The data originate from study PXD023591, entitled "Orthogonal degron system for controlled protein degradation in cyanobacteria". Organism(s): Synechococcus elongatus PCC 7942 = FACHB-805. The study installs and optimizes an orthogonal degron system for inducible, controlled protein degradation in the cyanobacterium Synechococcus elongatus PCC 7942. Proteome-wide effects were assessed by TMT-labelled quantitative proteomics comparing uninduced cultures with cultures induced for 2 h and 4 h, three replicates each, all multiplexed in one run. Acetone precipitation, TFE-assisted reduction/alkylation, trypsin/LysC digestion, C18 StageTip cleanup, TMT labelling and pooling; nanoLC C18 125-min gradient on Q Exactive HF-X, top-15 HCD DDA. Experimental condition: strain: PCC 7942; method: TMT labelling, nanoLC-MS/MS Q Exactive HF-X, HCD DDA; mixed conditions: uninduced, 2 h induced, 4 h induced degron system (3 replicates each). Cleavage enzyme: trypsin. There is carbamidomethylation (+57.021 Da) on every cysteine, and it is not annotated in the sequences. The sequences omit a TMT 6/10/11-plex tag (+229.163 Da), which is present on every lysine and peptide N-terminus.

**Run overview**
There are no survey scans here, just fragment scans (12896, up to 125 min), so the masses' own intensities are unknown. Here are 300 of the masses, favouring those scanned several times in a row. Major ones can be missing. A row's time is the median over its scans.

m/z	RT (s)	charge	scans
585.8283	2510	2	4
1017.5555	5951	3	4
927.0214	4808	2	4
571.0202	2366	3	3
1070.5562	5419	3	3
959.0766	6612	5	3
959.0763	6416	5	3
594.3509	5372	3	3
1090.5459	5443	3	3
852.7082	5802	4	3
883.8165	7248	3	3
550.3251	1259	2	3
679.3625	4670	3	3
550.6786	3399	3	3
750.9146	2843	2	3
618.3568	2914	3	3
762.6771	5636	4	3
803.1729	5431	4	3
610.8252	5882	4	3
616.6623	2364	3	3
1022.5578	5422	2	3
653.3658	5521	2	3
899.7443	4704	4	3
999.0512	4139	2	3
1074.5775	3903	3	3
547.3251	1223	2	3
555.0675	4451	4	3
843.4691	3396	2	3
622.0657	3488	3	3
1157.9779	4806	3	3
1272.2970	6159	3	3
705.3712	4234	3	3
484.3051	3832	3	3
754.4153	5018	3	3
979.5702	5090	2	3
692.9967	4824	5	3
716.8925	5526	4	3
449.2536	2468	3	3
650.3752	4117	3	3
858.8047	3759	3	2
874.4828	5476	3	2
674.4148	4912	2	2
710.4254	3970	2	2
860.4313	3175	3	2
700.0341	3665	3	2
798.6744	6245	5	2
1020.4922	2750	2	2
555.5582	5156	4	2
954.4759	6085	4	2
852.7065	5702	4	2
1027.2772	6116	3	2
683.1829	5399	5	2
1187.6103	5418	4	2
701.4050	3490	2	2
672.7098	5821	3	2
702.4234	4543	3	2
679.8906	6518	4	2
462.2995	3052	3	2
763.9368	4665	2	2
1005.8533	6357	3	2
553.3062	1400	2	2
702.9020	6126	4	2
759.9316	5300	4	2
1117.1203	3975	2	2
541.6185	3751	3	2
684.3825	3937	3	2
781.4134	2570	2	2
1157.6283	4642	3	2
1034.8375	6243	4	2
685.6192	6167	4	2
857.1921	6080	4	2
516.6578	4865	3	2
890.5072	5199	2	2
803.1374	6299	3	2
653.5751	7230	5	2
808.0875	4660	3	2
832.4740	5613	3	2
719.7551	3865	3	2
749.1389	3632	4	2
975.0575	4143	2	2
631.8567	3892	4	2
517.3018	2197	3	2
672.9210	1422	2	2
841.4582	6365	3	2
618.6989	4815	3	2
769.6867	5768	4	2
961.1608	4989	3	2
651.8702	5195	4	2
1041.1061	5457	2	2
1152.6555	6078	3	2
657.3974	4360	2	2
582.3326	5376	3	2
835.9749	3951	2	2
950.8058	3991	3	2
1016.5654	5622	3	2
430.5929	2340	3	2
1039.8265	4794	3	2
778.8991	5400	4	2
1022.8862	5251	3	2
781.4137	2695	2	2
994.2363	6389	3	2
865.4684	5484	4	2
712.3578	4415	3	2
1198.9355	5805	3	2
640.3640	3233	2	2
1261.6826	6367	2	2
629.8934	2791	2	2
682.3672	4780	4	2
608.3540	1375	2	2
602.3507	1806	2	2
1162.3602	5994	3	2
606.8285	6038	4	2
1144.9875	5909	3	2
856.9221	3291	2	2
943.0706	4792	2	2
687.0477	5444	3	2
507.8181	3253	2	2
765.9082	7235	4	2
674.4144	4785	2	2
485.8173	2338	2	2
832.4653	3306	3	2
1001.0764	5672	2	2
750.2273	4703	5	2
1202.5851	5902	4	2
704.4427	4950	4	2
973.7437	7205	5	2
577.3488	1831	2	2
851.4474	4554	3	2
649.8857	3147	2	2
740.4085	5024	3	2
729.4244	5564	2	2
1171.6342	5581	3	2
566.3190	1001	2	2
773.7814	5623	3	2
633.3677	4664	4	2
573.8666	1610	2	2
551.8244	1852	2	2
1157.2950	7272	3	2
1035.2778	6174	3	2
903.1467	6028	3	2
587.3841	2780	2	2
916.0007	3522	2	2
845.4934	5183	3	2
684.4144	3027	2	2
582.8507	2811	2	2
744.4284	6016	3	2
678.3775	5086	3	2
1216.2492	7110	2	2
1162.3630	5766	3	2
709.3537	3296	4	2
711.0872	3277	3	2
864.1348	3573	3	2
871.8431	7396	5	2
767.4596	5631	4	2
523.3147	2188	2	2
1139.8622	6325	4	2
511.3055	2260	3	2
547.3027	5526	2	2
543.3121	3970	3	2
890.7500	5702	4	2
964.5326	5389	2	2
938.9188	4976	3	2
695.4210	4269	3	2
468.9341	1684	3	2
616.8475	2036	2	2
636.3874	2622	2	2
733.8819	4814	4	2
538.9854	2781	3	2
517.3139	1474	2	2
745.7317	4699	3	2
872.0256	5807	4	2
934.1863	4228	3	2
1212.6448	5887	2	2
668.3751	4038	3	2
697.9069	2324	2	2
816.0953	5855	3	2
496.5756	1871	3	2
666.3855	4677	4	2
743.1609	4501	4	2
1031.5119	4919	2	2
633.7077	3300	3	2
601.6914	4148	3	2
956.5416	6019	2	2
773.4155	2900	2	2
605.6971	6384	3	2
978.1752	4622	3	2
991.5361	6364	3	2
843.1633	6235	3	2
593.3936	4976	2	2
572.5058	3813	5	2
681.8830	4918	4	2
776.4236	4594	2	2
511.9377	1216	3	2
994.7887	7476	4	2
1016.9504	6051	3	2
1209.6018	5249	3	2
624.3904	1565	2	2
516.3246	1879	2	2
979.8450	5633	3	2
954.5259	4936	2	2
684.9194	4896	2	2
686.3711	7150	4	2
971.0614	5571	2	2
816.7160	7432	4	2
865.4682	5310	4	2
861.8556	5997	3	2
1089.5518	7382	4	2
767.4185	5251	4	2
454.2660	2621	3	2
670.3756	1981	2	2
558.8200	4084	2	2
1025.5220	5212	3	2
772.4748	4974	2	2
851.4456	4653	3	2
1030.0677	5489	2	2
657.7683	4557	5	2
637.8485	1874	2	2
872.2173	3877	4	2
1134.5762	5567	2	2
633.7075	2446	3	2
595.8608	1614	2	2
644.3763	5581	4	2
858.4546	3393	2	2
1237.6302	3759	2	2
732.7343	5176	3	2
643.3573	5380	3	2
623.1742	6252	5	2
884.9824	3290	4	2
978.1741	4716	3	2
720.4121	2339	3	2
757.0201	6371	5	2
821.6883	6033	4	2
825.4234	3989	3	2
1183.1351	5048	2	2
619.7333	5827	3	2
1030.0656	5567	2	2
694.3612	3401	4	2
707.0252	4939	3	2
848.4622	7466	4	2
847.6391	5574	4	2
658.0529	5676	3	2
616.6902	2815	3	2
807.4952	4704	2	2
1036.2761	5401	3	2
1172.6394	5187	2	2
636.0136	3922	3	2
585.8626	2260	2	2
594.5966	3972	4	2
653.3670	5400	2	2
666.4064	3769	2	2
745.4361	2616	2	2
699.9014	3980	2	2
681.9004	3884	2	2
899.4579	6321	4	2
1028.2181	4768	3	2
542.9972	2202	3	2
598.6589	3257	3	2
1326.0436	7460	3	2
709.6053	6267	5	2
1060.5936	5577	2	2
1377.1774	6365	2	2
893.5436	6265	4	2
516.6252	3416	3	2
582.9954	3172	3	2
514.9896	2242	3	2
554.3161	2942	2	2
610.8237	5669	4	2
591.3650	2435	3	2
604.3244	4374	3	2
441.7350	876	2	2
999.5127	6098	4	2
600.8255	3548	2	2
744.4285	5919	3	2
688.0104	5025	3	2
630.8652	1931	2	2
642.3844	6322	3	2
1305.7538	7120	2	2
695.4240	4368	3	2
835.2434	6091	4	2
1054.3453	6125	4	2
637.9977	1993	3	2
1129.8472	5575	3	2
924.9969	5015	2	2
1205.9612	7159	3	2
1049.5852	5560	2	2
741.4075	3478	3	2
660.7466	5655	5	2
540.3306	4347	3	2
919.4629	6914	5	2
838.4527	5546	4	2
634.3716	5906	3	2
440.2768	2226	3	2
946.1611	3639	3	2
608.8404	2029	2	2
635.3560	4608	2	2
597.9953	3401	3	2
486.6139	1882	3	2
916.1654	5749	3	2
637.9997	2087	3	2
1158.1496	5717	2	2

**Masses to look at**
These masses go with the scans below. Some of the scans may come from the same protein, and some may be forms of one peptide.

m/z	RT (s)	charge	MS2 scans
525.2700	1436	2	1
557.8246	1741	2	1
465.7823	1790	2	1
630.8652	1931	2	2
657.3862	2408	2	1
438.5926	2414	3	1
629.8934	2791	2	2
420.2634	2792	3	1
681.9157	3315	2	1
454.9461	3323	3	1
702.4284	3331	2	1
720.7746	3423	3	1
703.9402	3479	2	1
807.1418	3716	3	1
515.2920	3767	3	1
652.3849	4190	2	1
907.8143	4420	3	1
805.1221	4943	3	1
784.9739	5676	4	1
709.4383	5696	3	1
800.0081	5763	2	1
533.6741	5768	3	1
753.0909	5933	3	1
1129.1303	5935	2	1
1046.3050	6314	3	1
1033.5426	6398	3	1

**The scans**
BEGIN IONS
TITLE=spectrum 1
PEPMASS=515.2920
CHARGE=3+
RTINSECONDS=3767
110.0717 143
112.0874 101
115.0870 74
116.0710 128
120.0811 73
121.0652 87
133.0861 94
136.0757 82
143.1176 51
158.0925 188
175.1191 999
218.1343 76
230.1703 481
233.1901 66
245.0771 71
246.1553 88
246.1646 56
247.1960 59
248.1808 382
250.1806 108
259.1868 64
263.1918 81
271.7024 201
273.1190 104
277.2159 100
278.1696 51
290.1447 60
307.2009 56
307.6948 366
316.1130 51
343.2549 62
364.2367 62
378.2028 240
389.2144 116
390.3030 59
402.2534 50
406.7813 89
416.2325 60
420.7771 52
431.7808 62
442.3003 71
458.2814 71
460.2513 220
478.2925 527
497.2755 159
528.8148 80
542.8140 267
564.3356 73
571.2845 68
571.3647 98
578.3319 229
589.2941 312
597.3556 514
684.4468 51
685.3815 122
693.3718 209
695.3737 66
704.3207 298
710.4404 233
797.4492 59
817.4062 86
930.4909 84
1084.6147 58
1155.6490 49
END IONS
Assigned peaks: 175.1191 y1 +R, 290.1447 y2 +D, 389.2144 y3 +V, 460.2513 y4 +A, 589.2941 y5 +E, 704.3207 y6 +D, 817.4062 y7 +L, 930.4909 y8 +L, 343.2549 b1 +L, 250.1806 b2(2+) +R, 307.6948 b3(2+) +D, 364.2367 b4(2+) +L, 420.7771 b5(2+) +L, 478.2925 b6(2+) +D, 1084.6147 b7 +E, 542.8140 b7(2+), 1155.6490 b8 +A, 578.3319 b8(2+), 685.3815 b10(2+) +VD, 158.0925 y1-NH3, 273.1190 y2-NH3, 571.2845 y5-H2O, 597.3556 b3-NH3, 710.4404 b4-NH3, 245.0771 internal DE, 316.1130 internal DEA, 112.0874 imm(R-NH3), 230.1703 tag ion
Leading candidate: LRDLLDEAVDR
Confidence: 0.99

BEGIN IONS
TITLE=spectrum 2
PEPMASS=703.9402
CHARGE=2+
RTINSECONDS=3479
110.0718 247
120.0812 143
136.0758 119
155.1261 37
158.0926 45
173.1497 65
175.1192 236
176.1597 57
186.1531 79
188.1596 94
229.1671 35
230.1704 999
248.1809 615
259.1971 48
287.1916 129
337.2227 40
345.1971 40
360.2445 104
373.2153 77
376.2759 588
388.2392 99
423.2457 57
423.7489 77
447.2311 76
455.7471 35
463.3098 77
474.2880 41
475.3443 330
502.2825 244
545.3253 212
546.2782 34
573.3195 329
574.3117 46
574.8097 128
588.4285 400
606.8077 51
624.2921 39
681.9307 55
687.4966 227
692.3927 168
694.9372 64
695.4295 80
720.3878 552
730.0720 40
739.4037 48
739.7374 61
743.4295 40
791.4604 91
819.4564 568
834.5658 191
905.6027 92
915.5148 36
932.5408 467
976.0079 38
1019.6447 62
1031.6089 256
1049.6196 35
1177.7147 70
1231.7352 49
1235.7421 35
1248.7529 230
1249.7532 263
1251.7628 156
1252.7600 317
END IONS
Assigned peaks: 376.2759 y1 +K, 475.3443 y2 +V, 588.4285 y3 +L, 687.4966 y4 +V, 834.5658 y5 +F, 905.6027 y6 +A, 1019.6447 y7 +N, 287.1916 b1 +G, 388.2392 b2 +T, 502.2825 b3 +N, 573.3195 b4 +A, 720.3878 b5 +F, 819.4564 b6 +V, 932.5408 b7 +L, 1031.6089 b8 +V, 915.5148 b7-NH3, 259.1971 a1, 360.2445 a2, 474.2880 a3, 545.3253 a4, 692.3927 a5, 791.4604 a6, 694.9372 precursor-H2O(2+), 695.4295 precursor-NH3(2+), 120.0812 imm(F), 230.1704 tag ion
Leading candidate: GTNAFVLVK
Confidence: 0.99

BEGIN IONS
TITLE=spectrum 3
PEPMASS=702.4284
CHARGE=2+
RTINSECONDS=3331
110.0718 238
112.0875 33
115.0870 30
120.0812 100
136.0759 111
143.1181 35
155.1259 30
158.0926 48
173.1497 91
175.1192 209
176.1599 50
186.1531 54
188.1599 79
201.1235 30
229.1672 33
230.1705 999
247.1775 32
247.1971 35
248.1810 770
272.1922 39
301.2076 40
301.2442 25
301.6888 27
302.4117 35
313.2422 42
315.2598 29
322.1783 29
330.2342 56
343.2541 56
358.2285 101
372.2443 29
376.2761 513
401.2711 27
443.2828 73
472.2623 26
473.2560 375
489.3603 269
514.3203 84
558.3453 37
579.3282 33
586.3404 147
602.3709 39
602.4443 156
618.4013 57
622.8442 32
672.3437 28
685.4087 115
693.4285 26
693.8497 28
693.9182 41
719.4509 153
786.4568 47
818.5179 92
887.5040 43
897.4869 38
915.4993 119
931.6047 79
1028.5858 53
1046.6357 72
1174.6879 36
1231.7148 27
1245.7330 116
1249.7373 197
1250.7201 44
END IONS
Assigned peaks: 376.2761 y1 +K, 489.3603 y2 +L, 618.4013 y3 +E, 719.4509 y4 +T, 818.5179 y5 +V, 931.6047 y6 +I, 1046.6357 y7 +D, 358.2285 b1 +Q, 473.2560 b2 +D, 586.3404 b3 +I, 685.4087 b4 +V, 786.4568 b5 +T, 915.4993 b6 +E, 1028.5858 b7 +L, 897.4869 b6-H2O, 330.2342 a1, 558.3453 a3, 887.5040 a6, 693.4285 precursor-H2O(2+), 693.9182 precursor-NH3(2+), 230.1705 tag ion
Leading candidate: QDIVTELK
Confidence: 0.99

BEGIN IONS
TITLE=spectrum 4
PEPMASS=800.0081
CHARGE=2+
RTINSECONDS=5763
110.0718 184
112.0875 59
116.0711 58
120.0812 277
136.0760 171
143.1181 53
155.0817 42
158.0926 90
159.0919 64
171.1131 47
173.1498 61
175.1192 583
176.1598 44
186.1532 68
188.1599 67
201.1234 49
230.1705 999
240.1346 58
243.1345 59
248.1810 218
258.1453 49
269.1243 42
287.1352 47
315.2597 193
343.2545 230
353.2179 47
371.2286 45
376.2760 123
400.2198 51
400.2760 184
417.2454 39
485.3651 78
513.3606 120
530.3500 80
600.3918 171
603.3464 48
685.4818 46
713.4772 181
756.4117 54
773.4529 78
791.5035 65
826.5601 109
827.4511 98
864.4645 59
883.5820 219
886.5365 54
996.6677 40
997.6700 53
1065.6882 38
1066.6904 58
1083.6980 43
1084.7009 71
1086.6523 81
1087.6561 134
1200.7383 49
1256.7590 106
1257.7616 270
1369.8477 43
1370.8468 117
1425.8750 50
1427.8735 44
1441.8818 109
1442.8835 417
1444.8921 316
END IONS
Assigned peaks: 175.1192 y1 +R, 417.2454 y3 +LE, 603.3464 y5 +SV, 773.4529 y7 +GI, 886.5365 y8 +L, 1086.6523 y10 +SL, 1256.7590 y12 +GL, 343.2545 b1 +L, 400.2760 b2 +G, 513.3606 b3 +L, 600.3918 b4 +S, 713.4772 b5 +L, 826.5601 b6 +L, 883.5820 b7 +G, 996.6677 b8 +I, 1083.6980 b9 +S, 158.0926 y1-NH3, 287.1352 y2-NH3, 400.2198 y3-NH3, 1065.6882 b9-H2O, 315.2597 a1, 485.3651 a3, 685.4818 a5, 240.1346 internal GLS-H2O, 258.1453 internal GLS, 371.2286 internal GLSL, 112.0875 imm(R-NH3), 230.1705 tag ion
Leading candidate: LGLSLLGISVLER
Confidence: 0.99

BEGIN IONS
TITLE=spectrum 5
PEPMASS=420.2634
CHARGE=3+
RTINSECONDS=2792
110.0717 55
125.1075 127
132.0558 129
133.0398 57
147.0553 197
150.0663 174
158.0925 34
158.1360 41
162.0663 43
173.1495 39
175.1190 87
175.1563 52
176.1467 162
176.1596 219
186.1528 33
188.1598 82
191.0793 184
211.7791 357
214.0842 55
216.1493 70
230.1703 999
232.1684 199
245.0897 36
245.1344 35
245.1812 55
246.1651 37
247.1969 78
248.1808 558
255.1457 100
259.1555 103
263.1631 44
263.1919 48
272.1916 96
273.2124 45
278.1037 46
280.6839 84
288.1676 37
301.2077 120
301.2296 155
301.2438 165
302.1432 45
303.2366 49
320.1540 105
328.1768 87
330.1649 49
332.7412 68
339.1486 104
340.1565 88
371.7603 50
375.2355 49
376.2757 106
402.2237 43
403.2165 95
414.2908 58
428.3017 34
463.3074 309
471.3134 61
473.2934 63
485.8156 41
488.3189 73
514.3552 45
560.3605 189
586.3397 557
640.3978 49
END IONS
Assigned peaks: 376.2757 y1 +K, 463.3074 y2 +S, 560.3605 y3 +P, 280.6839 y3(2+), 301.2077 b1 +A, 414.2908 b2 +I, 471.3134 b3 +G, 586.3397 b4 +D, 273.2124 a1, 230.1703 tag ion
Leading candidate: AIGDLPSK
Confidence: 0.99

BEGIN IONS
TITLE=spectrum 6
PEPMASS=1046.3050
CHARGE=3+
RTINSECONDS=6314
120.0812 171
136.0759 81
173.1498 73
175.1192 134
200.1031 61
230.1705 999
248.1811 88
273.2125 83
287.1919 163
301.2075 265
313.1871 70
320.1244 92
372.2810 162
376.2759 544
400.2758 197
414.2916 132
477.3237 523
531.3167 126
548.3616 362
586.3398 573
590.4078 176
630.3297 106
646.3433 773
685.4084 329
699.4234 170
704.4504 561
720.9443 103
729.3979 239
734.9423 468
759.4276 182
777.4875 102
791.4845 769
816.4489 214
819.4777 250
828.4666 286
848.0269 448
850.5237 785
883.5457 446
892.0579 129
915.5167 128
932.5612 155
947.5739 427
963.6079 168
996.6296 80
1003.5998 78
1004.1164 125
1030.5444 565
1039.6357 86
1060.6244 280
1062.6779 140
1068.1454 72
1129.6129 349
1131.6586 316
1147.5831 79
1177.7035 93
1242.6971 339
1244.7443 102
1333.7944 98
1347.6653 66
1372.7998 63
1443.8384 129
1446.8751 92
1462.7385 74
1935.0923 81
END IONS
Against scan 5, the neutral mass is about 1878.12 Da heavier. Shared peaks include scan 5's b1, b2, b4 and y1.
Assigned peaks: 376.2759 y1 +K, 477.3237 y2 +T, 548.3616 y3 +A, 704.4504 y5 +GV, 1333.7944 y22(2+), 301.2075 b1 +A, 414.2916 b2 +I, 586.3398 b4 +GD, 699.4234 b5 +L, 685.4084 b9(2+), 734.9423 b10(2+) +V, 791.4845 b11(2+) +L, 848.0269 b12(2+) +I, 883.5457 b13(2+) +A, 947.5739 b14(2+) +Q, 1004.1164 b15(2+) +I, 1039.6357 b16(2+) +A, 1068.1454 b17(2+) +G, 1372.7998 b24-NH3(2+), 273.2125 a1, 200.1031 internal AQ, 313.1871 internal IAQ, 230.1705 tag ion
Leading candidate: AIGDLPSKEVLIAQIAGAINGVATK
Confidence: 0.99
Apparently also in the isolation window: GIMDLGVDVLPYLTK (2+), giving 400.2758 b2, 531.3167 b3, 590.4078 y3, 646.3433 b4, 759.4276 b5, 816.4489 b6, 850.5237 y5, 915.5167 b7, 963.6079 y6, 1030.5444 b8, 1062.6779 y7, 1129.6129 b9, 1177.7035 y8, 1242.6971 b10, 1446.8751 y11

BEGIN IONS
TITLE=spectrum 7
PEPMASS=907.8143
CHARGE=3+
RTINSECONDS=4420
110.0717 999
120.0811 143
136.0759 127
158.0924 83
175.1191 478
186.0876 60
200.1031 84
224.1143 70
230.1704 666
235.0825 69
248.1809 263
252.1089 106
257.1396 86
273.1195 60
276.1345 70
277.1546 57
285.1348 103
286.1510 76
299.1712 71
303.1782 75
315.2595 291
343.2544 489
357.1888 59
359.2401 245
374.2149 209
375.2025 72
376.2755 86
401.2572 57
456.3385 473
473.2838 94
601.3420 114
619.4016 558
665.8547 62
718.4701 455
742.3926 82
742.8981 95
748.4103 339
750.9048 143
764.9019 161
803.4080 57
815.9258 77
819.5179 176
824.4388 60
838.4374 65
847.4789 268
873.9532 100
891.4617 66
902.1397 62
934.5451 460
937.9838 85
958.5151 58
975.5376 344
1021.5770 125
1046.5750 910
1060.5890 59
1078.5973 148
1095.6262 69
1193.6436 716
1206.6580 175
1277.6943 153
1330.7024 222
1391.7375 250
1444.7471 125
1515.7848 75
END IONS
Assigned peaks: 175.1191 y1 +R, 303.1782 y2 +Q, 374.2149 y3 +A, 473.2838 y4 +V, 601.3420 y5 +Q, 748.4103 y6 +F, 847.4789 y7 +V, 975.5376 y8 +Q, 1046.5750 y9 +A, 1193.6436 y10 +F, 1330.7024 y11 +H, 665.8547 y11(2+), 1444.7471 y12 +N, 1515.7848 y13 +A, 343.2544 b1 +I, 456.3385 b2 +I, 619.4016 b3 +Y, 718.4701 b4 +V, 819.5179 b5 +T, 934.5451 b6 +D, 1021.5770 b7 +S, 1078.5973 b8 +G, 1206.6580 b9 +Q, 1277.6943 b10 +A, 1391.7375 b11 +N, 764.9019 b12(2+) +H, 838.4374 b13(2+) +F, 873.9532 b14(2+) +A, 937.9838 b15(2+) +Q, 158.0924 y1-NH3, 286.1510 y2-NH3, 357.1888 y3-NH3, 958.5151 y8-NH3, 1060.5890 b8-H2O, 315.2595 a1, 902.1397 precursor-NH3(3+), 186.0876 internal GQ, 200.1031 internal QA, 224.1143 internal NH-CO, 252.1089 internal NH, 257.1396 internal HF-CO, 273.1195 internal SGQ, 276.1345 internal FQ, 277.1546 internal IY, 285.1348 internal HF, 299.1712 internal AQV, 375.2025 internal QVF, 110.0717 imm(H), 120.0811 imm(F), 136.0759 imm(Y), 230.1704 tag ion
Leading candidate: IIYVTDSGQANHFAQVFQVAQR
Confidence: 0.99

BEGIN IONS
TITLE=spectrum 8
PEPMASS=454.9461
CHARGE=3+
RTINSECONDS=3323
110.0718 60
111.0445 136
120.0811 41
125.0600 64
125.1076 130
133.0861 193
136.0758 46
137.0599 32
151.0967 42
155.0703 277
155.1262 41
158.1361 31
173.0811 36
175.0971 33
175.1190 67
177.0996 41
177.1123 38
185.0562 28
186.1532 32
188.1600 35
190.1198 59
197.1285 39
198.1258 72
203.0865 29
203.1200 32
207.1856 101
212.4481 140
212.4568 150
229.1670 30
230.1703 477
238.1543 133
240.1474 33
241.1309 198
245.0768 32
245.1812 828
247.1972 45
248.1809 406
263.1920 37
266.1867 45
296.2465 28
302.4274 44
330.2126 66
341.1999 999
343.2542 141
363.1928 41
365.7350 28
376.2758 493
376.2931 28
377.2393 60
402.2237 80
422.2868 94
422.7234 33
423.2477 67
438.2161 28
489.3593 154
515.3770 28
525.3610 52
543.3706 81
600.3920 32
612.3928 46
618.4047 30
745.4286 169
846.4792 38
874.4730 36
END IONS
Assigned peaks: 376.2758 y1 +K, 489.3593 y2 +L, 245.1812 y2(2+), 618.4047 y3 +E, 343.2542 b1 +L, 543.3706 b3 +LS, 745.4286 b5 +SD, 874.4730 b6 +E, 600.3920 y3-H2O, 402.2237 y5-NH3(2+), 525.3610 b3-H2O, 612.3928 b4-H2O, 515.3770 a3, 846.4792 a6, 230.1703 tag ion
Leading candidate: LLSSDELK
Confidence: 0.99

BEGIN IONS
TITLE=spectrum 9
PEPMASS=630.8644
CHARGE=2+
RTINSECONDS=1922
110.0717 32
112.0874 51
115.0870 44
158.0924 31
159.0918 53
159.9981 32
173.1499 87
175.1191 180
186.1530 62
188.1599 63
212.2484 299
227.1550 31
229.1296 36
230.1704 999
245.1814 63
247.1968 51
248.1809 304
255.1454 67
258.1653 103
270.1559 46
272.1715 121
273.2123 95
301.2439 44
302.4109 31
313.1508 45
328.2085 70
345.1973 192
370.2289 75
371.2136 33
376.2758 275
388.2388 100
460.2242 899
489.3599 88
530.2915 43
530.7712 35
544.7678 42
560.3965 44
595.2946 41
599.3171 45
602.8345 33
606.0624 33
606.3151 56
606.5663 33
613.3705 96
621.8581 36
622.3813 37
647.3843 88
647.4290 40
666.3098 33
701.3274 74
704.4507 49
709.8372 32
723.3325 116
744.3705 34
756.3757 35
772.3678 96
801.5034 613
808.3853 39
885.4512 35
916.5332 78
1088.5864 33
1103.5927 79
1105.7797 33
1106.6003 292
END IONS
Assigned peaks: 376.2758 y1 +K, 489.3599 y2 +I, 560.3965 y3 +A, 647.4290 y4 +S, 704.4507 y5 +G, 801.5034 y6 +P, 916.5332 y7 +D, 345.1973 b1 +D, 460.2242 b2 +D, 701.3274 b5 +PGS, 772.3678 b6 +A, 885.4512 b7 +I, 744.3705 a6, 621.8581 precursor-H2O(2+), 313.1508 internal PGSA, 230.1704 tag ion
Leading candidate: DDPGSAIK
Confidence: 0.99

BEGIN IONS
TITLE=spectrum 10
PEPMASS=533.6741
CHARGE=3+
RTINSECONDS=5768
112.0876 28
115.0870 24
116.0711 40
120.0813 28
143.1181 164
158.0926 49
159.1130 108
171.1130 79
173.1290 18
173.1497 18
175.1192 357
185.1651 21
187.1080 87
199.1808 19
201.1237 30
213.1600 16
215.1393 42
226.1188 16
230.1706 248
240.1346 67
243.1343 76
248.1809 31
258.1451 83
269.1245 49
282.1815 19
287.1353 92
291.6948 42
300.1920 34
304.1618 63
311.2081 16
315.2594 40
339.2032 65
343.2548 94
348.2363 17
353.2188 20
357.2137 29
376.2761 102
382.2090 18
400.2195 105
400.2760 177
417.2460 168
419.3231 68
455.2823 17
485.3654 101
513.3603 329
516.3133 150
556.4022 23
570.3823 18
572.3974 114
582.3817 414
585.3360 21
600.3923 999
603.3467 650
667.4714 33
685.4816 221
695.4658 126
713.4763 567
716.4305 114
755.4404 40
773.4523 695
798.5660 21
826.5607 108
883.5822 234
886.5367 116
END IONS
The same neutral mass as scan 4, at another charge and at about the same time. The peaks in common include scan 4's b5, b6, b7, y1, y3, y5, y7 and y8.
Assigned peaks: 175.1192 y1 +R, 304.1618 y2 +E, 417.2460 y3 +L, 516.3133 y4 +V, 603.3467 y5 +S, 716.4305 y6 +I, 773.4523 y7 +G, 886.5367 y8 +L, 343.2548 b1 +L, 400.2760 b2 +G, 513.3603 b3 +L, 600.3923 b4 +S, 713.4763 b5 +L, 826.5607 b6 +L, 883.5822 b7 +G, 158.0926 y1-NH3, 287.1353 y2-NH3, 400.2195 y3-NH3, 585.3360 y5-H2O, 755.4404 y7-H2O, 582.3817 b4-H2O, 695.4658 b5-H2O, 315.2594 a1, 485.3654 a3, 572.3974 a4, 685.4816 a5, 798.5660 a6, 143.1181 internal GL-CO, 159.1130 internal SV-CO, 171.1130 internal GL, 173.1290 internal LS-CO, 185.1651 internal VL-CO, 187.1080 internal SV, 201.1237 internal LS, 213.1600 internal VL, 215.1393 internal LE-CO, 240.1346 internal GLS-H2O, 243.1343 internal LE, 258.1451 internal GLS, 282.1815 internal ISV-H2O, 300.1920 internal ISV, 357.2137 internal GISV, 112.0876 imm(R-NH3), 230.1706 tag ion
Leading candidate: LGLSLLGISVLER
Confidence: 0.99

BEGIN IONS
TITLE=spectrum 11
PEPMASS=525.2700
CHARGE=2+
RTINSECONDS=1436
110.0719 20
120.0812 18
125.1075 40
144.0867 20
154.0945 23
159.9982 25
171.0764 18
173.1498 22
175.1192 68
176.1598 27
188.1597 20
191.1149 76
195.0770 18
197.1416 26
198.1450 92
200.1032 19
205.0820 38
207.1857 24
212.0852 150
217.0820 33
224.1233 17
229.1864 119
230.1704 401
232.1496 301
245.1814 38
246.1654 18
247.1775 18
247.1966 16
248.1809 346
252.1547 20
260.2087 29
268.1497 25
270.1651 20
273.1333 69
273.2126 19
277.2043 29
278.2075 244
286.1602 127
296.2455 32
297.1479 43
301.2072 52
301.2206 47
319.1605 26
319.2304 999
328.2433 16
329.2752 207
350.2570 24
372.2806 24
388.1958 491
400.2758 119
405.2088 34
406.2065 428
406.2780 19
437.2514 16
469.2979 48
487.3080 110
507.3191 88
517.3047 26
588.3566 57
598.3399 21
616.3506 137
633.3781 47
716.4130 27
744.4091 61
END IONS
Assigned peaks: 205.0820 y2 +DA, 301.2072 b1 +A, 400.2758 b2 +V, 487.3080 b3 +S, 616.3506 b4 +E, 744.4091 b5 +Q, 469.2979 b3-H2O, 598.3399 b4-H2O, 273.2126 a1, 372.2806 a2, 588.3566 a4, 716.4130 a5, 230.1704 tag ion
Leading candidate: AVSEQTDA
Confidence: 0.90

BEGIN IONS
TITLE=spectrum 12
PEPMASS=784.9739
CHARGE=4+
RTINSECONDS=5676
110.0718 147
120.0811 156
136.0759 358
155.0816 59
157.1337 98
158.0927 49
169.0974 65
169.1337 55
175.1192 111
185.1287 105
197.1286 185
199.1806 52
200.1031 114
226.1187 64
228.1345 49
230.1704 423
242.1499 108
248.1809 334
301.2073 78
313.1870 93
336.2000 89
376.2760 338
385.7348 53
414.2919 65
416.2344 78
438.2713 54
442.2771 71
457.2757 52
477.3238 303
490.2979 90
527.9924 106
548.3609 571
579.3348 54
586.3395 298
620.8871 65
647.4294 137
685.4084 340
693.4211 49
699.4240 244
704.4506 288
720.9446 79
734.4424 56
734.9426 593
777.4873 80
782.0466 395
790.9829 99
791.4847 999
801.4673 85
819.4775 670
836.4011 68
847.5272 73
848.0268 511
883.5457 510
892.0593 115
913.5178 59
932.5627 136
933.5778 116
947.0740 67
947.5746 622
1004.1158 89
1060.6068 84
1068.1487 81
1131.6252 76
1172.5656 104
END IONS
The same neutral mass as scan 6, at another charge, but 11 min earlier. The peaks in common include that scan's b13(2+), b14(2+), b15(2+), b17(2+), y1, y2, y3 and y5.
Assigned peaks: 376.2760 y1 +K, 477.3238 y2 +T, 548.3609 y3 +A, 647.4294 y4 +V, 704.4506 y5 +G, 301.2073 b1 +A, 414.2919 b2 +I, 586.3395 b4 +GD, 699.4240 b5 +L, 620.8871 b8(2+) +PSK, 685.4084 b9(2+) +E, 734.9426 b10(2+) +V, 791.4847 b11(2+) +L, 848.0268 b12(2+) +I, 883.5457 b13(2+) +A, 947.5746 b14(2+) +Q, 1004.1158 b15(2+) +I, 1068.1487 b17(2+) +AG, 801.4673 y6-NH3, 157.1337 internal IA-CO, 185.1287 internal IA, 200.1031 internal AQ, 228.1345 internal IN, 242.1499 internal QI, 313.1870 internal IAQ, 230.1704 tag ion
Leading candidate: AIGDLPSKEVLIAQIAGAINGVATK
Confidence: 0.99

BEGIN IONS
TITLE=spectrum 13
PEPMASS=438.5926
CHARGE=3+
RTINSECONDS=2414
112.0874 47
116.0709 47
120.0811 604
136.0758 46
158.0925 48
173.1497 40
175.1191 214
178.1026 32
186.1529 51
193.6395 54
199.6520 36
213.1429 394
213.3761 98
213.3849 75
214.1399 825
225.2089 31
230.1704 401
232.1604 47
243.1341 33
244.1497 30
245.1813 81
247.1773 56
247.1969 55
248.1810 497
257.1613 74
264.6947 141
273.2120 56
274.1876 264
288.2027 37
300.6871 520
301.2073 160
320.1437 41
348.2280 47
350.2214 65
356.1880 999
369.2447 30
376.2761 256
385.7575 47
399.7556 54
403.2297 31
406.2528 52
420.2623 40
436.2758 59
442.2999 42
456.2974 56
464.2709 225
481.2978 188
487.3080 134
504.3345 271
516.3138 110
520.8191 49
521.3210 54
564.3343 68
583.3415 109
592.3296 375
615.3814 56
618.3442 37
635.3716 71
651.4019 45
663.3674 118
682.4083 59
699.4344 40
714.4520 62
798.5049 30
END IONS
Assigned peaks: 376.2761 y1 +K, 504.3345 y2 +Q, 651.4019 y3 +F, 301.2073 b1 +A, 464.2709 b2 +Y, 592.3296 b3 +Q, 663.3674 b4 +A, 487.3080 y2-NH3, 273.2120 a1, 436.2758 a2, 564.3343 a3, 635.3716 a4, 120.0811 imm(F), 136.0758 imm(Y), 230.1704 tag ion
Leading candidate: AYQAFQK
Confidence: 0.99
Apparently also in the isolation window: RVDVVLEVR (3+), giving 175.1191 y1, 274.1876 y2, 403.2297 y3, 516.3138 y4, 615.3814 y5, 699.4344 b4, 714.4520 y6, 798.5049 b5

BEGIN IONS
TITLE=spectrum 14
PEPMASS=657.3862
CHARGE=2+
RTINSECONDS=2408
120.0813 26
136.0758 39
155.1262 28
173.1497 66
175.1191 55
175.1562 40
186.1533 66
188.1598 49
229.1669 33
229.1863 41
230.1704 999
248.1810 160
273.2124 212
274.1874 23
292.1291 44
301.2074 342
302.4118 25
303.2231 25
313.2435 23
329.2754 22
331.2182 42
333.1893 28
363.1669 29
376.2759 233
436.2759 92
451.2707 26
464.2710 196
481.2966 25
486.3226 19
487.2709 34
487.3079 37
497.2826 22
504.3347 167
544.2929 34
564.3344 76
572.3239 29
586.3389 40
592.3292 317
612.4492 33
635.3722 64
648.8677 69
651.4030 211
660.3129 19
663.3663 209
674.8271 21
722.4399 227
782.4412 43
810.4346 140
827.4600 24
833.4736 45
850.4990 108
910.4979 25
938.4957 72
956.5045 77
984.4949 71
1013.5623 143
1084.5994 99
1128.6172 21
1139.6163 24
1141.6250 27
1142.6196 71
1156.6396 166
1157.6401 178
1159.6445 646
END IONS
The same neutral mass as scan 13, at another charge and at about the same time. Recurring here: scan 13's b1, b2, b3, b4, y1, y2 and y3.
Assigned peaks: 376.2759 y1 +K, 504.3347 y2 +Q, 651.4030 y3 +F, 722.4399 y4 +A, 850.4990 y5 +Q, 1013.5623 y6 +Y, 301.2074 b1 +A, 464.2710 b2 +Y, 592.3292 b3 +Q, 663.3663 b4 +A, 810.4346 b5 +F, 938.4957 b6 +Q, 486.3226 y2-H2O, 487.3079 y2-NH3, 833.4736 y5-NH3, 273.2124 a1, 436.2759 a2, 564.3344 a3, 635.3722 a4, 782.4412 a5, 910.4979 a6, 648.8677 precursor-NH3(2+), 292.1291 internal YQ, 363.1669 internal YQA, 120.0813 imm(F), 136.0758 imm(Y), 230.1704 tag ion
Leading candidate: AYQAFQK
Confidence: 0.99

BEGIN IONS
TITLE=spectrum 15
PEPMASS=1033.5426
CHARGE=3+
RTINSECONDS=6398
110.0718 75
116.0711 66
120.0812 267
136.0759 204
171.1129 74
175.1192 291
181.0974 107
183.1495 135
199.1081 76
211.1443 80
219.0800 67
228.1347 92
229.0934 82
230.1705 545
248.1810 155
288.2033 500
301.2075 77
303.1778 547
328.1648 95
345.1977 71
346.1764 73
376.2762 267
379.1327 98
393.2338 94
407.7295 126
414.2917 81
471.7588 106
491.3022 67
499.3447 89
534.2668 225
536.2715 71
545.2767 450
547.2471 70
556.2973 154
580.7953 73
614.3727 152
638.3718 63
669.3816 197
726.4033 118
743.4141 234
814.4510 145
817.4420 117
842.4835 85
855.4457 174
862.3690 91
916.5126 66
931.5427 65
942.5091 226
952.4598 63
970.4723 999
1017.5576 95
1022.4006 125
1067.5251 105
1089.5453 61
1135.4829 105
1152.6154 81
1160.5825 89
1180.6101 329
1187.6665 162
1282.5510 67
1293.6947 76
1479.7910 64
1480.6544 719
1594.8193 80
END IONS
Assigned peaks: 175.1192 y1 +R, 288.2033 y2 +L, 817.4420 y7, 916.5126 y8 +V, 1017.5576 y9 +T, 1187.6665 y11 +GL, 499.3447 b3 +GLV, 614.3727 b4 +D, 743.4141 b5 +E, 814.4510 b6 +A, 942.5091 b7 +Q, 1089.5453 b8 +M[+15.9949], 1160.5825 b9 +A, 120.0812 imm(F), 136.0759 imm(Y), 230.1705 tag ion
Leading candidate: GLVDEAQM[+15.9949]AFVVDYQGLTVAEITDLR
Confidence: 0.99
Apparently also in the isolation window: YYLGEDPILNNVPTFLCWEEDQR (3+), giving 303.1778 y2, 547.2471 y4, 556.2973 b2, 669.3816 b3, 726.4033 b4, 855.4457 b5, 862.3690 y6, 970.4723 b6, 1022.4006 y7, 1067.5251 b7, 1135.4829 y8, 1180.6101 b8, 1282.5510 y9, 1293.6947 b9, 1480.6544 y11

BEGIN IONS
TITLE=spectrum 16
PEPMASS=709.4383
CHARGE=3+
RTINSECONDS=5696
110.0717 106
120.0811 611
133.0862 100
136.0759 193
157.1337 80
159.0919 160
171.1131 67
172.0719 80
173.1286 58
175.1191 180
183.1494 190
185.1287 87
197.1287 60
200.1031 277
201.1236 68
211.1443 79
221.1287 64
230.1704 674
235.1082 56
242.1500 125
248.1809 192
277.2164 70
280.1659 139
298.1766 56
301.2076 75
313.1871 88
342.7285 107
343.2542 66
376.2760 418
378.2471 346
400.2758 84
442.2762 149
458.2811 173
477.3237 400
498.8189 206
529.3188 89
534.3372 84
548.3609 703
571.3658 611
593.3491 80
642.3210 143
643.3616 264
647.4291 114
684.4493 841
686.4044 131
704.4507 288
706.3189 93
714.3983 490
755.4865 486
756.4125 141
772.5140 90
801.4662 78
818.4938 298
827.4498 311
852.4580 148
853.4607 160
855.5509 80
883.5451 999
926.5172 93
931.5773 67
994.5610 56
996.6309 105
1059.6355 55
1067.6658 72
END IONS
Relative to scan 12, the neutral mass is about 1010.57 Da lighter. The peaks in common include scan 12's y1, y2, y3, y4 and y5.
Assigned peaks: 376.2760 y1 +K, 477.3237 y2 +T, 548.3609 y3 +A, 647.4291 y4 +V, 704.4507 y5 +G, 818.4938 y6 +N, 931.5773 y7 +I, 1059.6355 y9 +GA, 458.2811 b2 +EV, 571.3658 b3 +L, 684.4493 b4 +I, 755.4865 b5 +A, 883.5451 b6 +Q, 996.6309 b7 +I, 1067.6658 b8 +A, 801.4662 y6-NH3, 855.5509 a6, 157.1337 internal IA-CO, 171.1131 internal VA, 172.0719 internal NG, 185.1287 internal IA, 200.1031 internal AQ, 242.1500 internal QI, 313.1871 internal IAQ, 230.1704 tag ion
Leading candidate: EVLIAQIAGAINGVATK
Confidence: 0.99
Apparently also in the isolation window: AVEGGAPISFVATWTVTPLPADM[+15.9949]TR (4+), giving 175.1191 y1, 400.2758 b2, 529.3188 b3, 643.3616 b5, 706.3189 y6, 714.3983 b6

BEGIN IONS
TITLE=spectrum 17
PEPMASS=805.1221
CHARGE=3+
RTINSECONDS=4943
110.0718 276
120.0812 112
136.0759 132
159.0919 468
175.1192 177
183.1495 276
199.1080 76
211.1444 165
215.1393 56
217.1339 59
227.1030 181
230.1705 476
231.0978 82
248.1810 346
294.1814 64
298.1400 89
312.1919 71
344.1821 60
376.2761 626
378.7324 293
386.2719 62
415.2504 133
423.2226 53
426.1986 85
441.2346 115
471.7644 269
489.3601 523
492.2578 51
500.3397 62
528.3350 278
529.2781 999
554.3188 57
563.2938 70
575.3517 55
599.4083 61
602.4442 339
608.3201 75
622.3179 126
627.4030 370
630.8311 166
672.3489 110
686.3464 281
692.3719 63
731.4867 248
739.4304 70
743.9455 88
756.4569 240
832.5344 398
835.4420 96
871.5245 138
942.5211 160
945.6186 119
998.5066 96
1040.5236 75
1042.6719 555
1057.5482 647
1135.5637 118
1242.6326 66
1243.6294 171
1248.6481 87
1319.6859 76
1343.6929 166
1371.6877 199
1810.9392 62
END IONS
Assigned peaks: 376.2761 y1 +K, 489.3601 y2 +L, 602.4442 y3 +L, 731.4867 y4 +E, 832.5344 y5 +T, 945.6186 y6 +L, 1042.6719 y7 +P, 386.2719 b1 +R, 756.4569 b5, 378.7324 b5(2+), 942.5211 b7 +AD, 471.7644 b7(2+), 1057.5482 b8 +D, 529.2781 b8(2+), 1243.6294 b9 +W, 622.3179 b9(2+), 1371.6877 b10 +Q, 686.3464 b10(2+), 739.4304 b5-NH3, 1040.5236 b8-NH3, 1343.6929 a10, 183.1495 internal PL-CO, 211.1444 internal PL, 215.1393 internal LT, 231.0978 internal TE, 294.1814 internal PLT-H2O, 312.1919 internal PLT, 344.1821 internal LTE, 441.2346 internal PLTE, 554.3188 internal PLTEL, 159.0919 imm(W), 230.1705 tag ion
Leading candidate: RAIADADDWQPLTELLK
Confidence: 0.99

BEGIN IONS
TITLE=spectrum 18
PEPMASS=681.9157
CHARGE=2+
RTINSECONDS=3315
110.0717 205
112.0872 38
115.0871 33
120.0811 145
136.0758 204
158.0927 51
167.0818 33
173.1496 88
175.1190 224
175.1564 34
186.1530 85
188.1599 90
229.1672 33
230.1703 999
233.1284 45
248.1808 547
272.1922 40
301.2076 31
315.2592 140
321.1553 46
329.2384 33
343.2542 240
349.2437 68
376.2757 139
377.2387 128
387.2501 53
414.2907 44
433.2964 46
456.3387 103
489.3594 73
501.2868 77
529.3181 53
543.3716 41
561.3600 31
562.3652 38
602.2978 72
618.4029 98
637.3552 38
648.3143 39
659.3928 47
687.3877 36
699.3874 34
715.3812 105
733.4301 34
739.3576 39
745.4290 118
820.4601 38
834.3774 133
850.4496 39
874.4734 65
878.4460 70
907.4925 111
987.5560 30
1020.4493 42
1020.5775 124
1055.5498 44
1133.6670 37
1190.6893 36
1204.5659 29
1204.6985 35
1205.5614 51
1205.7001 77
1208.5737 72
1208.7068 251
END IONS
The same neutral mass as scan 8, in a different charge state and at about the same time. The peaks in common include that scan's b1, b3, b5, b6, y1, y2 and y3.
Assigned peaks: 376.2757 y1 +K, 489.3594 y2 +L, 618.4029 y3 +E, 733.4301 y4 +D, 820.4601 y5 +S, 907.4925 y6 +S, 1020.5775 y7 +L, 343.2542 b1 +L, 456.3387 b2 +L, 543.3716 b3 +S, 745.4290 b5 +SD, 874.4734 b6 +E, 987.5560 b7 +L, 315.2592 a1, 230.1703 tag ion
Leading candidate: LLSSDELK
Confidence: 0.99

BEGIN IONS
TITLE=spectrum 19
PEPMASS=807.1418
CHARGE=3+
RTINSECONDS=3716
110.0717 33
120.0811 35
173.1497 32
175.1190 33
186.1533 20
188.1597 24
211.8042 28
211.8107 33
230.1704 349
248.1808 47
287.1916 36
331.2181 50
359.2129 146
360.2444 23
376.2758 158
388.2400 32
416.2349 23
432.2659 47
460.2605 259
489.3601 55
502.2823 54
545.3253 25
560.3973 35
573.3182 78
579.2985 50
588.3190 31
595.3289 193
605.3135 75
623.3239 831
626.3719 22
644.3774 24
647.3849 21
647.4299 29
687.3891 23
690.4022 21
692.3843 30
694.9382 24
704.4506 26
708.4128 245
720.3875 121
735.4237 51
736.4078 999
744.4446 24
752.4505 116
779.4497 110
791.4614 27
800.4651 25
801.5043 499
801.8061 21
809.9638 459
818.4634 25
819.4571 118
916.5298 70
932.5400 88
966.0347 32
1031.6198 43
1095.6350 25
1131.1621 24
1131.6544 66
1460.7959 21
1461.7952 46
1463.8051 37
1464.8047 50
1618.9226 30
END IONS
Against scan 2, the neutral mass is about 1012.54 Da heavier. Recurring here: scan 2's b1, b2, b3, b4, b5, b6, b7 and y1.
Assigned peaks: 376.2758 y1 +K, 489.3601 y2 +I, 560.3973 y3 +A, 647.4299 y4 +S, 704.4506 y5 +G, 801.5043 y6 +P, 916.5298 y7 +D, 744.4446 y10(2+) +VKD, 287.1916 b1 +G, 388.2400 b2 +T, 502.2823 b3 +N, 573.3182 b4 +A, 720.3875 b5 +F, 819.4571 b6 +V, 932.5400 b7 +L, 694.9382 b9(2+) +VK, 752.4505 b10(2+) +D, 1618.9226 b11 +D, 809.9638 b11(2+), 966.0347 b15(2+), 360.2444 a2, 545.3253 a4, 791.4614 a6, 588.3190 internal KDD, 687.3891 internal VKDD, 120.0811 imm(F), 230.1704 tag ion
Leading candidate: GTNAFVLVKDDPGSAIK
Confidence: 0.99

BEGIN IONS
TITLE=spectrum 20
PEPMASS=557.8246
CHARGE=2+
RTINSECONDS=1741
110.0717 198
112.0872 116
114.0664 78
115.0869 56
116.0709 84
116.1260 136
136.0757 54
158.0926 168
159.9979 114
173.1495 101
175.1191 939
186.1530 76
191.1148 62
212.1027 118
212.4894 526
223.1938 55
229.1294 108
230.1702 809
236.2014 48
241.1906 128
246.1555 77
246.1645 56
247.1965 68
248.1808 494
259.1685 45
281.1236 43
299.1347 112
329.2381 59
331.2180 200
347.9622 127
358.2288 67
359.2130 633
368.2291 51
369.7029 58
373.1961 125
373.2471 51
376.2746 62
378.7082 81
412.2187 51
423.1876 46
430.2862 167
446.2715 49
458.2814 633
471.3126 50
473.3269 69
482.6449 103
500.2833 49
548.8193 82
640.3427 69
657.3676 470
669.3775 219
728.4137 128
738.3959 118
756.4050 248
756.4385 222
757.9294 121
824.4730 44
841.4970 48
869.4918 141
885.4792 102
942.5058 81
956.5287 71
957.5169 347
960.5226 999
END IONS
Assigned peaks: 175.1191 y1 +R, 246.1555 y2 +A, 446.2715 y4 +SL, 657.3676 y6 +PN, 756.4385 y7 +V, 359.2130 b1 +E, 458.2814 b2 +V, 669.3775 b4 +PN, 756.4050 b5 +S, 869.4918 b6 +L, 158.0926 y1-NH3, 229.1294 y2-NH3, 640.3427 y6-NH3, 738.3959 b5-H2O, 331.2180 a1, 430.2862 a2, 728.4137 a5, 841.4970 a6, 548.8193 precursor-H2O(2+), 212.1027 internal PN, 281.1236 internal PNS-H2O, 299.1347 internal PNS, 412.2187 internal PNSL, 112.0872 imm(R-NH3), 230.1702 tag ion
Leading candidate: EVPNSLAR
Confidence: 0.99

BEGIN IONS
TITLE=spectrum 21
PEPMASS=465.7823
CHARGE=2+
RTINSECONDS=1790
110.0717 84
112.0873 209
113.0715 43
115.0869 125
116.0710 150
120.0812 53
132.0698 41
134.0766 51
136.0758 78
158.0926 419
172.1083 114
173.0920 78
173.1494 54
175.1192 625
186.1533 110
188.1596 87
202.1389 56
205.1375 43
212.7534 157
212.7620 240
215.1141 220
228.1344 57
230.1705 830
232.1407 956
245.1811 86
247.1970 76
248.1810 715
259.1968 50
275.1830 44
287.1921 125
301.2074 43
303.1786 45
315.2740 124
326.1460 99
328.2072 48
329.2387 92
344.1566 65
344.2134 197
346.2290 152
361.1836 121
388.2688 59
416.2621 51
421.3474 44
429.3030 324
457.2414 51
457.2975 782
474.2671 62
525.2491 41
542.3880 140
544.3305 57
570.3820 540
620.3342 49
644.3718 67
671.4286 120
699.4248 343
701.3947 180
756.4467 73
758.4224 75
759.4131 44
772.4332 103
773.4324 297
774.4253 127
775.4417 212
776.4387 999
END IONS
Assigned peaks: 175.1192 y1 +R, 232.1407 y2 +G, 361.1836 y3 +E, 474.2671 y4 +L, 644.3718 y6 +GL, 287.1921 b1 +G, 344.2134 b2 +G, 457.2975 b3 +L, 570.3820 b4 +L, 699.4248 b5 +E, 756.4467 b6 +G, 158.0926 y1-NH3, 215.1141 y2-NH3, 344.1566 y3-NH3, 457.2414 y4-NH3, 259.1968 a1, 429.3030 a3, 542.3880 a4, 671.4286 a5, 112.0873 imm(R-NH3), 230.1705 tag ion
Leading candidate: GGLLEGR
Confidence: 0.99

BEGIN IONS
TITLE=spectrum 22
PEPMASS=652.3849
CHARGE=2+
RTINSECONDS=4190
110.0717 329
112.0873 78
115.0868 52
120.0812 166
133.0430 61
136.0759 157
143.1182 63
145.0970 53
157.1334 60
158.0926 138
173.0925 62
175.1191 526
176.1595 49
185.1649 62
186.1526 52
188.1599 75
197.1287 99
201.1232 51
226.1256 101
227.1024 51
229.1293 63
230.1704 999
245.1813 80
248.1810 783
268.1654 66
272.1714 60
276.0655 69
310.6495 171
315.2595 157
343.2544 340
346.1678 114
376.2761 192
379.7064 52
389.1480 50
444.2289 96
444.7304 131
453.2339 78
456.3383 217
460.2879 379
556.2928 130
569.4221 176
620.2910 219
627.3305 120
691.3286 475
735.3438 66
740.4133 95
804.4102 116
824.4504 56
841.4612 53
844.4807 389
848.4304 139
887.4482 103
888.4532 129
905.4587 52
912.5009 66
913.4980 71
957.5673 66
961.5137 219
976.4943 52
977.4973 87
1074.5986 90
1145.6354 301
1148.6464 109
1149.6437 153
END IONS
Assigned peaks: 175.1191 y1 +R, 460.2879 y4 +LTA, 735.3438 y6 +CD, 848.4304 y7 +L, 961.5137 y8 +L, 343.2544 b1 +L, 456.3383 b2 +L, 569.4221 b3 +L, 844.4807 b5 +CD, 957.5673 b6 +L, 158.0926 y1-NH3, 229.1293 y2-NH3, 315.2595 a1, 389.1480 internal LCD, 112.0873 imm(R-NH3), 133.0430 imm(C(cam)), 230.1704 tag ion
Leading candidate: LLLCDLTAR
Confidence: 0.99

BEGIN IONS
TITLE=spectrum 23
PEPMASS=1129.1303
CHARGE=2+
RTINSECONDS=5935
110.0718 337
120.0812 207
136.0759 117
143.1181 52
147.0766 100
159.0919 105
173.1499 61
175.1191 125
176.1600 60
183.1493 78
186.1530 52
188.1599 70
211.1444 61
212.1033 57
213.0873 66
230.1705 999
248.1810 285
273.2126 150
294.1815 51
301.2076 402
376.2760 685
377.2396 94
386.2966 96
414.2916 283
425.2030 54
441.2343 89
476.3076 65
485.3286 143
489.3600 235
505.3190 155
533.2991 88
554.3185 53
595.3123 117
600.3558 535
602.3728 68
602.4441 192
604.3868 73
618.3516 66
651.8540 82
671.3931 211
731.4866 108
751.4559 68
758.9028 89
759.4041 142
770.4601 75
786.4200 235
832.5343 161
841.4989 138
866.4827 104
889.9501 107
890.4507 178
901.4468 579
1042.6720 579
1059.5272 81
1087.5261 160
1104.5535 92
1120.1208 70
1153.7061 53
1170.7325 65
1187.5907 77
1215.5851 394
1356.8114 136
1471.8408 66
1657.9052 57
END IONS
Relative to scan 17, this peptide measures about 156.10 Da lighter. Shared peaks include that scan's y1, y2, y3, y4, y5 and y7. Moved by the same mass: scan 17's b5 to 600.3558 (b4 here), b7 to 786.4200 (b6 here), b8 to 901.4468 (b7 here), b9 to 1087.5261 (b8 here), b10 to 1215.5851 (b9 here).
Assigned peaks: 376.2760 y1 +K, 489.3600 y2 +L, 602.4441 y3 +L, 731.4866 y4 +E, 832.5343 y5 +T, 1042.6720 y7 +PL, 1170.7325 y8 +Q, 1356.8114 y9 +W, 1471.8408 y10 +D, 1657.9052 y12 +AD, 301.2076 b1 +A, 414.2916 b2 +I, 485.3286 b3 +A, 600.3558 b4 +D, 671.3931 b5 +A, 786.4200 b6 +D, 901.4468 b7 +D, 1087.5261 b8 +W, 1215.5851 b9 +Q, 1153.7061 y8-NH3, 273.2126 a1, 386.2966 a2, 1059.5272 a8, 1187.5907 a9, 1120.1208 precursor-H2O(2+), 183.1493 internal PL-CO, 211.1444 internal PL, 441.2343 internal PLTE, 554.3185 internal PLTEL, 159.0919 imm(W), 230.1705 tag ion
Leading candidate: AIADADDWQPLTELLK
Confidence: 0.99

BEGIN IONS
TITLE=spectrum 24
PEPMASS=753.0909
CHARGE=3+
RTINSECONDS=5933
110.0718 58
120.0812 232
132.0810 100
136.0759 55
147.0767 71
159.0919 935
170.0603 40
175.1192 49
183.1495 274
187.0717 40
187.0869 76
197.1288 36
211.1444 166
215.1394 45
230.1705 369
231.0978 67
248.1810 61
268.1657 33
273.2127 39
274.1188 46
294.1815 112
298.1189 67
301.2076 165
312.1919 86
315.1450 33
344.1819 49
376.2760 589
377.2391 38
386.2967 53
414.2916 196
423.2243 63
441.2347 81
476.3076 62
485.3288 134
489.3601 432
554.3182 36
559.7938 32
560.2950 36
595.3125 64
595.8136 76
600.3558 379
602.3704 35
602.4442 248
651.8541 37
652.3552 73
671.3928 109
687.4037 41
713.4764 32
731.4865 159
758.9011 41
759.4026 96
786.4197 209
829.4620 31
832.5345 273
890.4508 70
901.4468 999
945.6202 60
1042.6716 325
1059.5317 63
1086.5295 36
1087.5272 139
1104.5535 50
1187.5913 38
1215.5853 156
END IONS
Same neutral mass as scan 23, in a different charge state and at about the same time. The peaks in common include that scan's b8, b9, y1, y2, y3, y4, y5 and y7.
Assigned peaks: 376.2760 y1 +K, 489.3601 y2 +L, 602.4442 y3 +L, 731.4865 y4 +E, 832.5345 y5 +T, 945.6202 y6 +L, 1042.6716 y7 +P, 829.4620 y12(2+), 301.2076 b1 +A, 414.2916 b2 +I, 485.3288 b3 +A, 600.3558 b4 +D, 671.3928 b5 +A, 786.4197 b6 +D, 901.4468 b7 +D, 1087.5272 b8 +W, 1215.5853 b9 +Q, 713.4764 y4-H2O, 273.2127 a1, 386.2967 a2, 1059.5317 a8, 1187.5913 a9, 183.1495 internal PL-CO, 187.0717 internal AD, 197.1288 internal LT-H2O, 211.1444 internal PL, 215.1394 internal LT, 231.0978 internal TE, 294.1815 internal PLT-H2O, 312.1919 internal PLT, 315.1450 internal WQ, 344.1819 internal LTE, 441.2347 internal PLTE, 554.3182 internal PLTEL, 159.0919 imm(W), 230.1705 tag ion
Leading candidate: AIADADDWQPLTELLK
Confidence: 0.99

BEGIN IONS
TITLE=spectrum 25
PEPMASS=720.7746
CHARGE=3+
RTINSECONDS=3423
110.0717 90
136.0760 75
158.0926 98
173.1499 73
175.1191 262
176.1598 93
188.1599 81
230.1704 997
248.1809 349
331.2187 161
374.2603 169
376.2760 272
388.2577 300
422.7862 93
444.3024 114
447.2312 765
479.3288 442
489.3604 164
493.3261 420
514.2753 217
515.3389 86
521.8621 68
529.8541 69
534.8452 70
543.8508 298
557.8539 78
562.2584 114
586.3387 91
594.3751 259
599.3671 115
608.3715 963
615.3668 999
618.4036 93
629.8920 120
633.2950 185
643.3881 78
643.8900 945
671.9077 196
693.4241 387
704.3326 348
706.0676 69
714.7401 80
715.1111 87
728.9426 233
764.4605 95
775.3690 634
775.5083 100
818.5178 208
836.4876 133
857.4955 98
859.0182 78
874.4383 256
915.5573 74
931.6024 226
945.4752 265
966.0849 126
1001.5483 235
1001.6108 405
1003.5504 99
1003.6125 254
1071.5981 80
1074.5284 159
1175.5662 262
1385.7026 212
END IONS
Relative to scan 3, this peptide measures about 756.46 Da heavier. The peaks in common include scan 3's y1, y2, y3, y5 and y6.
Assigned peaks: 376.2760 y1 +K, 489.3604 y2 +L, 618.4036 y3 +E, 818.5178 y5 +VT, 931.6024 y6 +I, 859.0182 y11(2+), 915.5573 y12(2+) +L, 331.2187 b1 +T, 444.3024 b2 +L, 515.3389 b3 +A, 557.8539 b6(2+) +NKQ, 615.3668 b7(2+) +D, 671.9077 b8(2+) +I, 836.4876 b11(2+) +VTE, 230.1704 tag ion
Leading candidate: TLANKQDIVTELK
Confidence: 0.99
Apparently also in the isolation window: SKTPLTEAVAAADSQGR (3+), giving 175.1191 y1, 447.2312 y4, 562.2584 y5, 633.2950 y6, 704.3326 y7, 775.3690 y8, 775.5083 b3, 874.4383 y9, 945.4752 y10, 1175.5662 y12, 1385.7026 y14

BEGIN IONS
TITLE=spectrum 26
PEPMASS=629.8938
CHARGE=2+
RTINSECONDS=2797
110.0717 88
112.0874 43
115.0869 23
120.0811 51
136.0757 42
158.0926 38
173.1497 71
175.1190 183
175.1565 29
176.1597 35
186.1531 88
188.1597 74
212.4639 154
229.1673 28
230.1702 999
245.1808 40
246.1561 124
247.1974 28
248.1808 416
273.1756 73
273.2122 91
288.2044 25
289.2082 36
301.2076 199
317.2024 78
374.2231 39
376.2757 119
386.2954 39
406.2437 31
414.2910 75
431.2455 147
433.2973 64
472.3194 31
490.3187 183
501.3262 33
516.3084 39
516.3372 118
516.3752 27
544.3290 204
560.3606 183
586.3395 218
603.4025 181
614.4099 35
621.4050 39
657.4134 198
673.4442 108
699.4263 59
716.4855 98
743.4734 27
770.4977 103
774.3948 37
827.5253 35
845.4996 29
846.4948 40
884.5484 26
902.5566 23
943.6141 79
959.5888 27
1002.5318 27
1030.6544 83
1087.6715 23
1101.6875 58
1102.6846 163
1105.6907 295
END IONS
The same neutral mass as scan 5, at another charge and at about the same time. The peaks in common include that scan's b1, b2, b4, y1 and y3.
Assigned peaks: 376.2757 y1 +K, 560.3606 y3 +PS, 673.4442 y4 +L, 845.4996 y6 +GD, 301.2076 b1 +A, 414.2910 b2 +I, 586.3395 b4 +GD, 699.4263 b5 +L, 273.2122 a1, 386.2954 a2, 230.1702 tag ion
Leading candidate: AIGDLPSK
Confidence: 0.99

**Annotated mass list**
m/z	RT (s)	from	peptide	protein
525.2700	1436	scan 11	AVSEQTDA	rplJ
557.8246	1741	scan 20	EVPNSLAR	rplJ
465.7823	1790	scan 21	GGLLEGR	rplJ
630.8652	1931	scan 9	DDPGSAIK	rplJ
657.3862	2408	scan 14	AYQAFQK	rplJ
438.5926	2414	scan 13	AYQAFQK	rplJ
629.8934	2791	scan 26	AIGDLPSK	rplJ
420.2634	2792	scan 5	AIGDLPSK	rplJ
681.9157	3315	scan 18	LLSSDELK	rplJ
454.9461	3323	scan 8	LLSSDELK	rplJ
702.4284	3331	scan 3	QDIVTELK	rplJ
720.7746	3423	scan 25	TLANKQDIVTELK	rplJ
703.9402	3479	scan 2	GTNAFVLVK	rplJ
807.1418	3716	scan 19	GTNAFVLVKDDPGSAIK	rplJ
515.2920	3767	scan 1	LRDLLDEAVDR	argS
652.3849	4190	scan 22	LLLCDLTAR	argS
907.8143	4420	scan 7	IIYVTDSGQANHFAQVFQVAQR	argS
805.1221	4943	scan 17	RAIADADDWQPLTELLK	rplJ
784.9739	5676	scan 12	AIGDLPSKEVLIAQIAGAINGVATK	rplJ
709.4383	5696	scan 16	EVLIAQIAGAINGVATK	rplJ
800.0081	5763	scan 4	LGLSLLGISVLER	argS
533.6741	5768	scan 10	LGLSLLGISVLER	argS
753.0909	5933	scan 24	AIADADDWQPLTELLK	rplJ
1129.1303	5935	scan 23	AIADADDWQPLTELLK	rplJ
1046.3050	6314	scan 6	AIGDLPSKEVLIAQIAGAINGVATK	rplJ
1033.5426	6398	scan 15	GLVDEAQM[+15.9949]AFVVDYQGLTVAEITDLR	rplJ

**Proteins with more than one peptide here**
- Scans 1, 4, 7, 10 and 22: 4 peptides of Arginine--tRNA ligase (argS, Q8KPU9). These scans cover residues 337-358, 394-404, 559-567 and 571-583 of its 584 residues.
- Scans 2, 3, 5, 6, 8, 9, 11, 12, 13, 14, 15, 16, 17, 18, 19, 20, 21, 23, 24, 25 and 26: 16 peptides of Large ribosomal subunit protein uL10 (rplJ, Q31QK5). These scans cover residues 4-42, 62-102, 111-150, 157-164 and 168-175 of its 175 residues.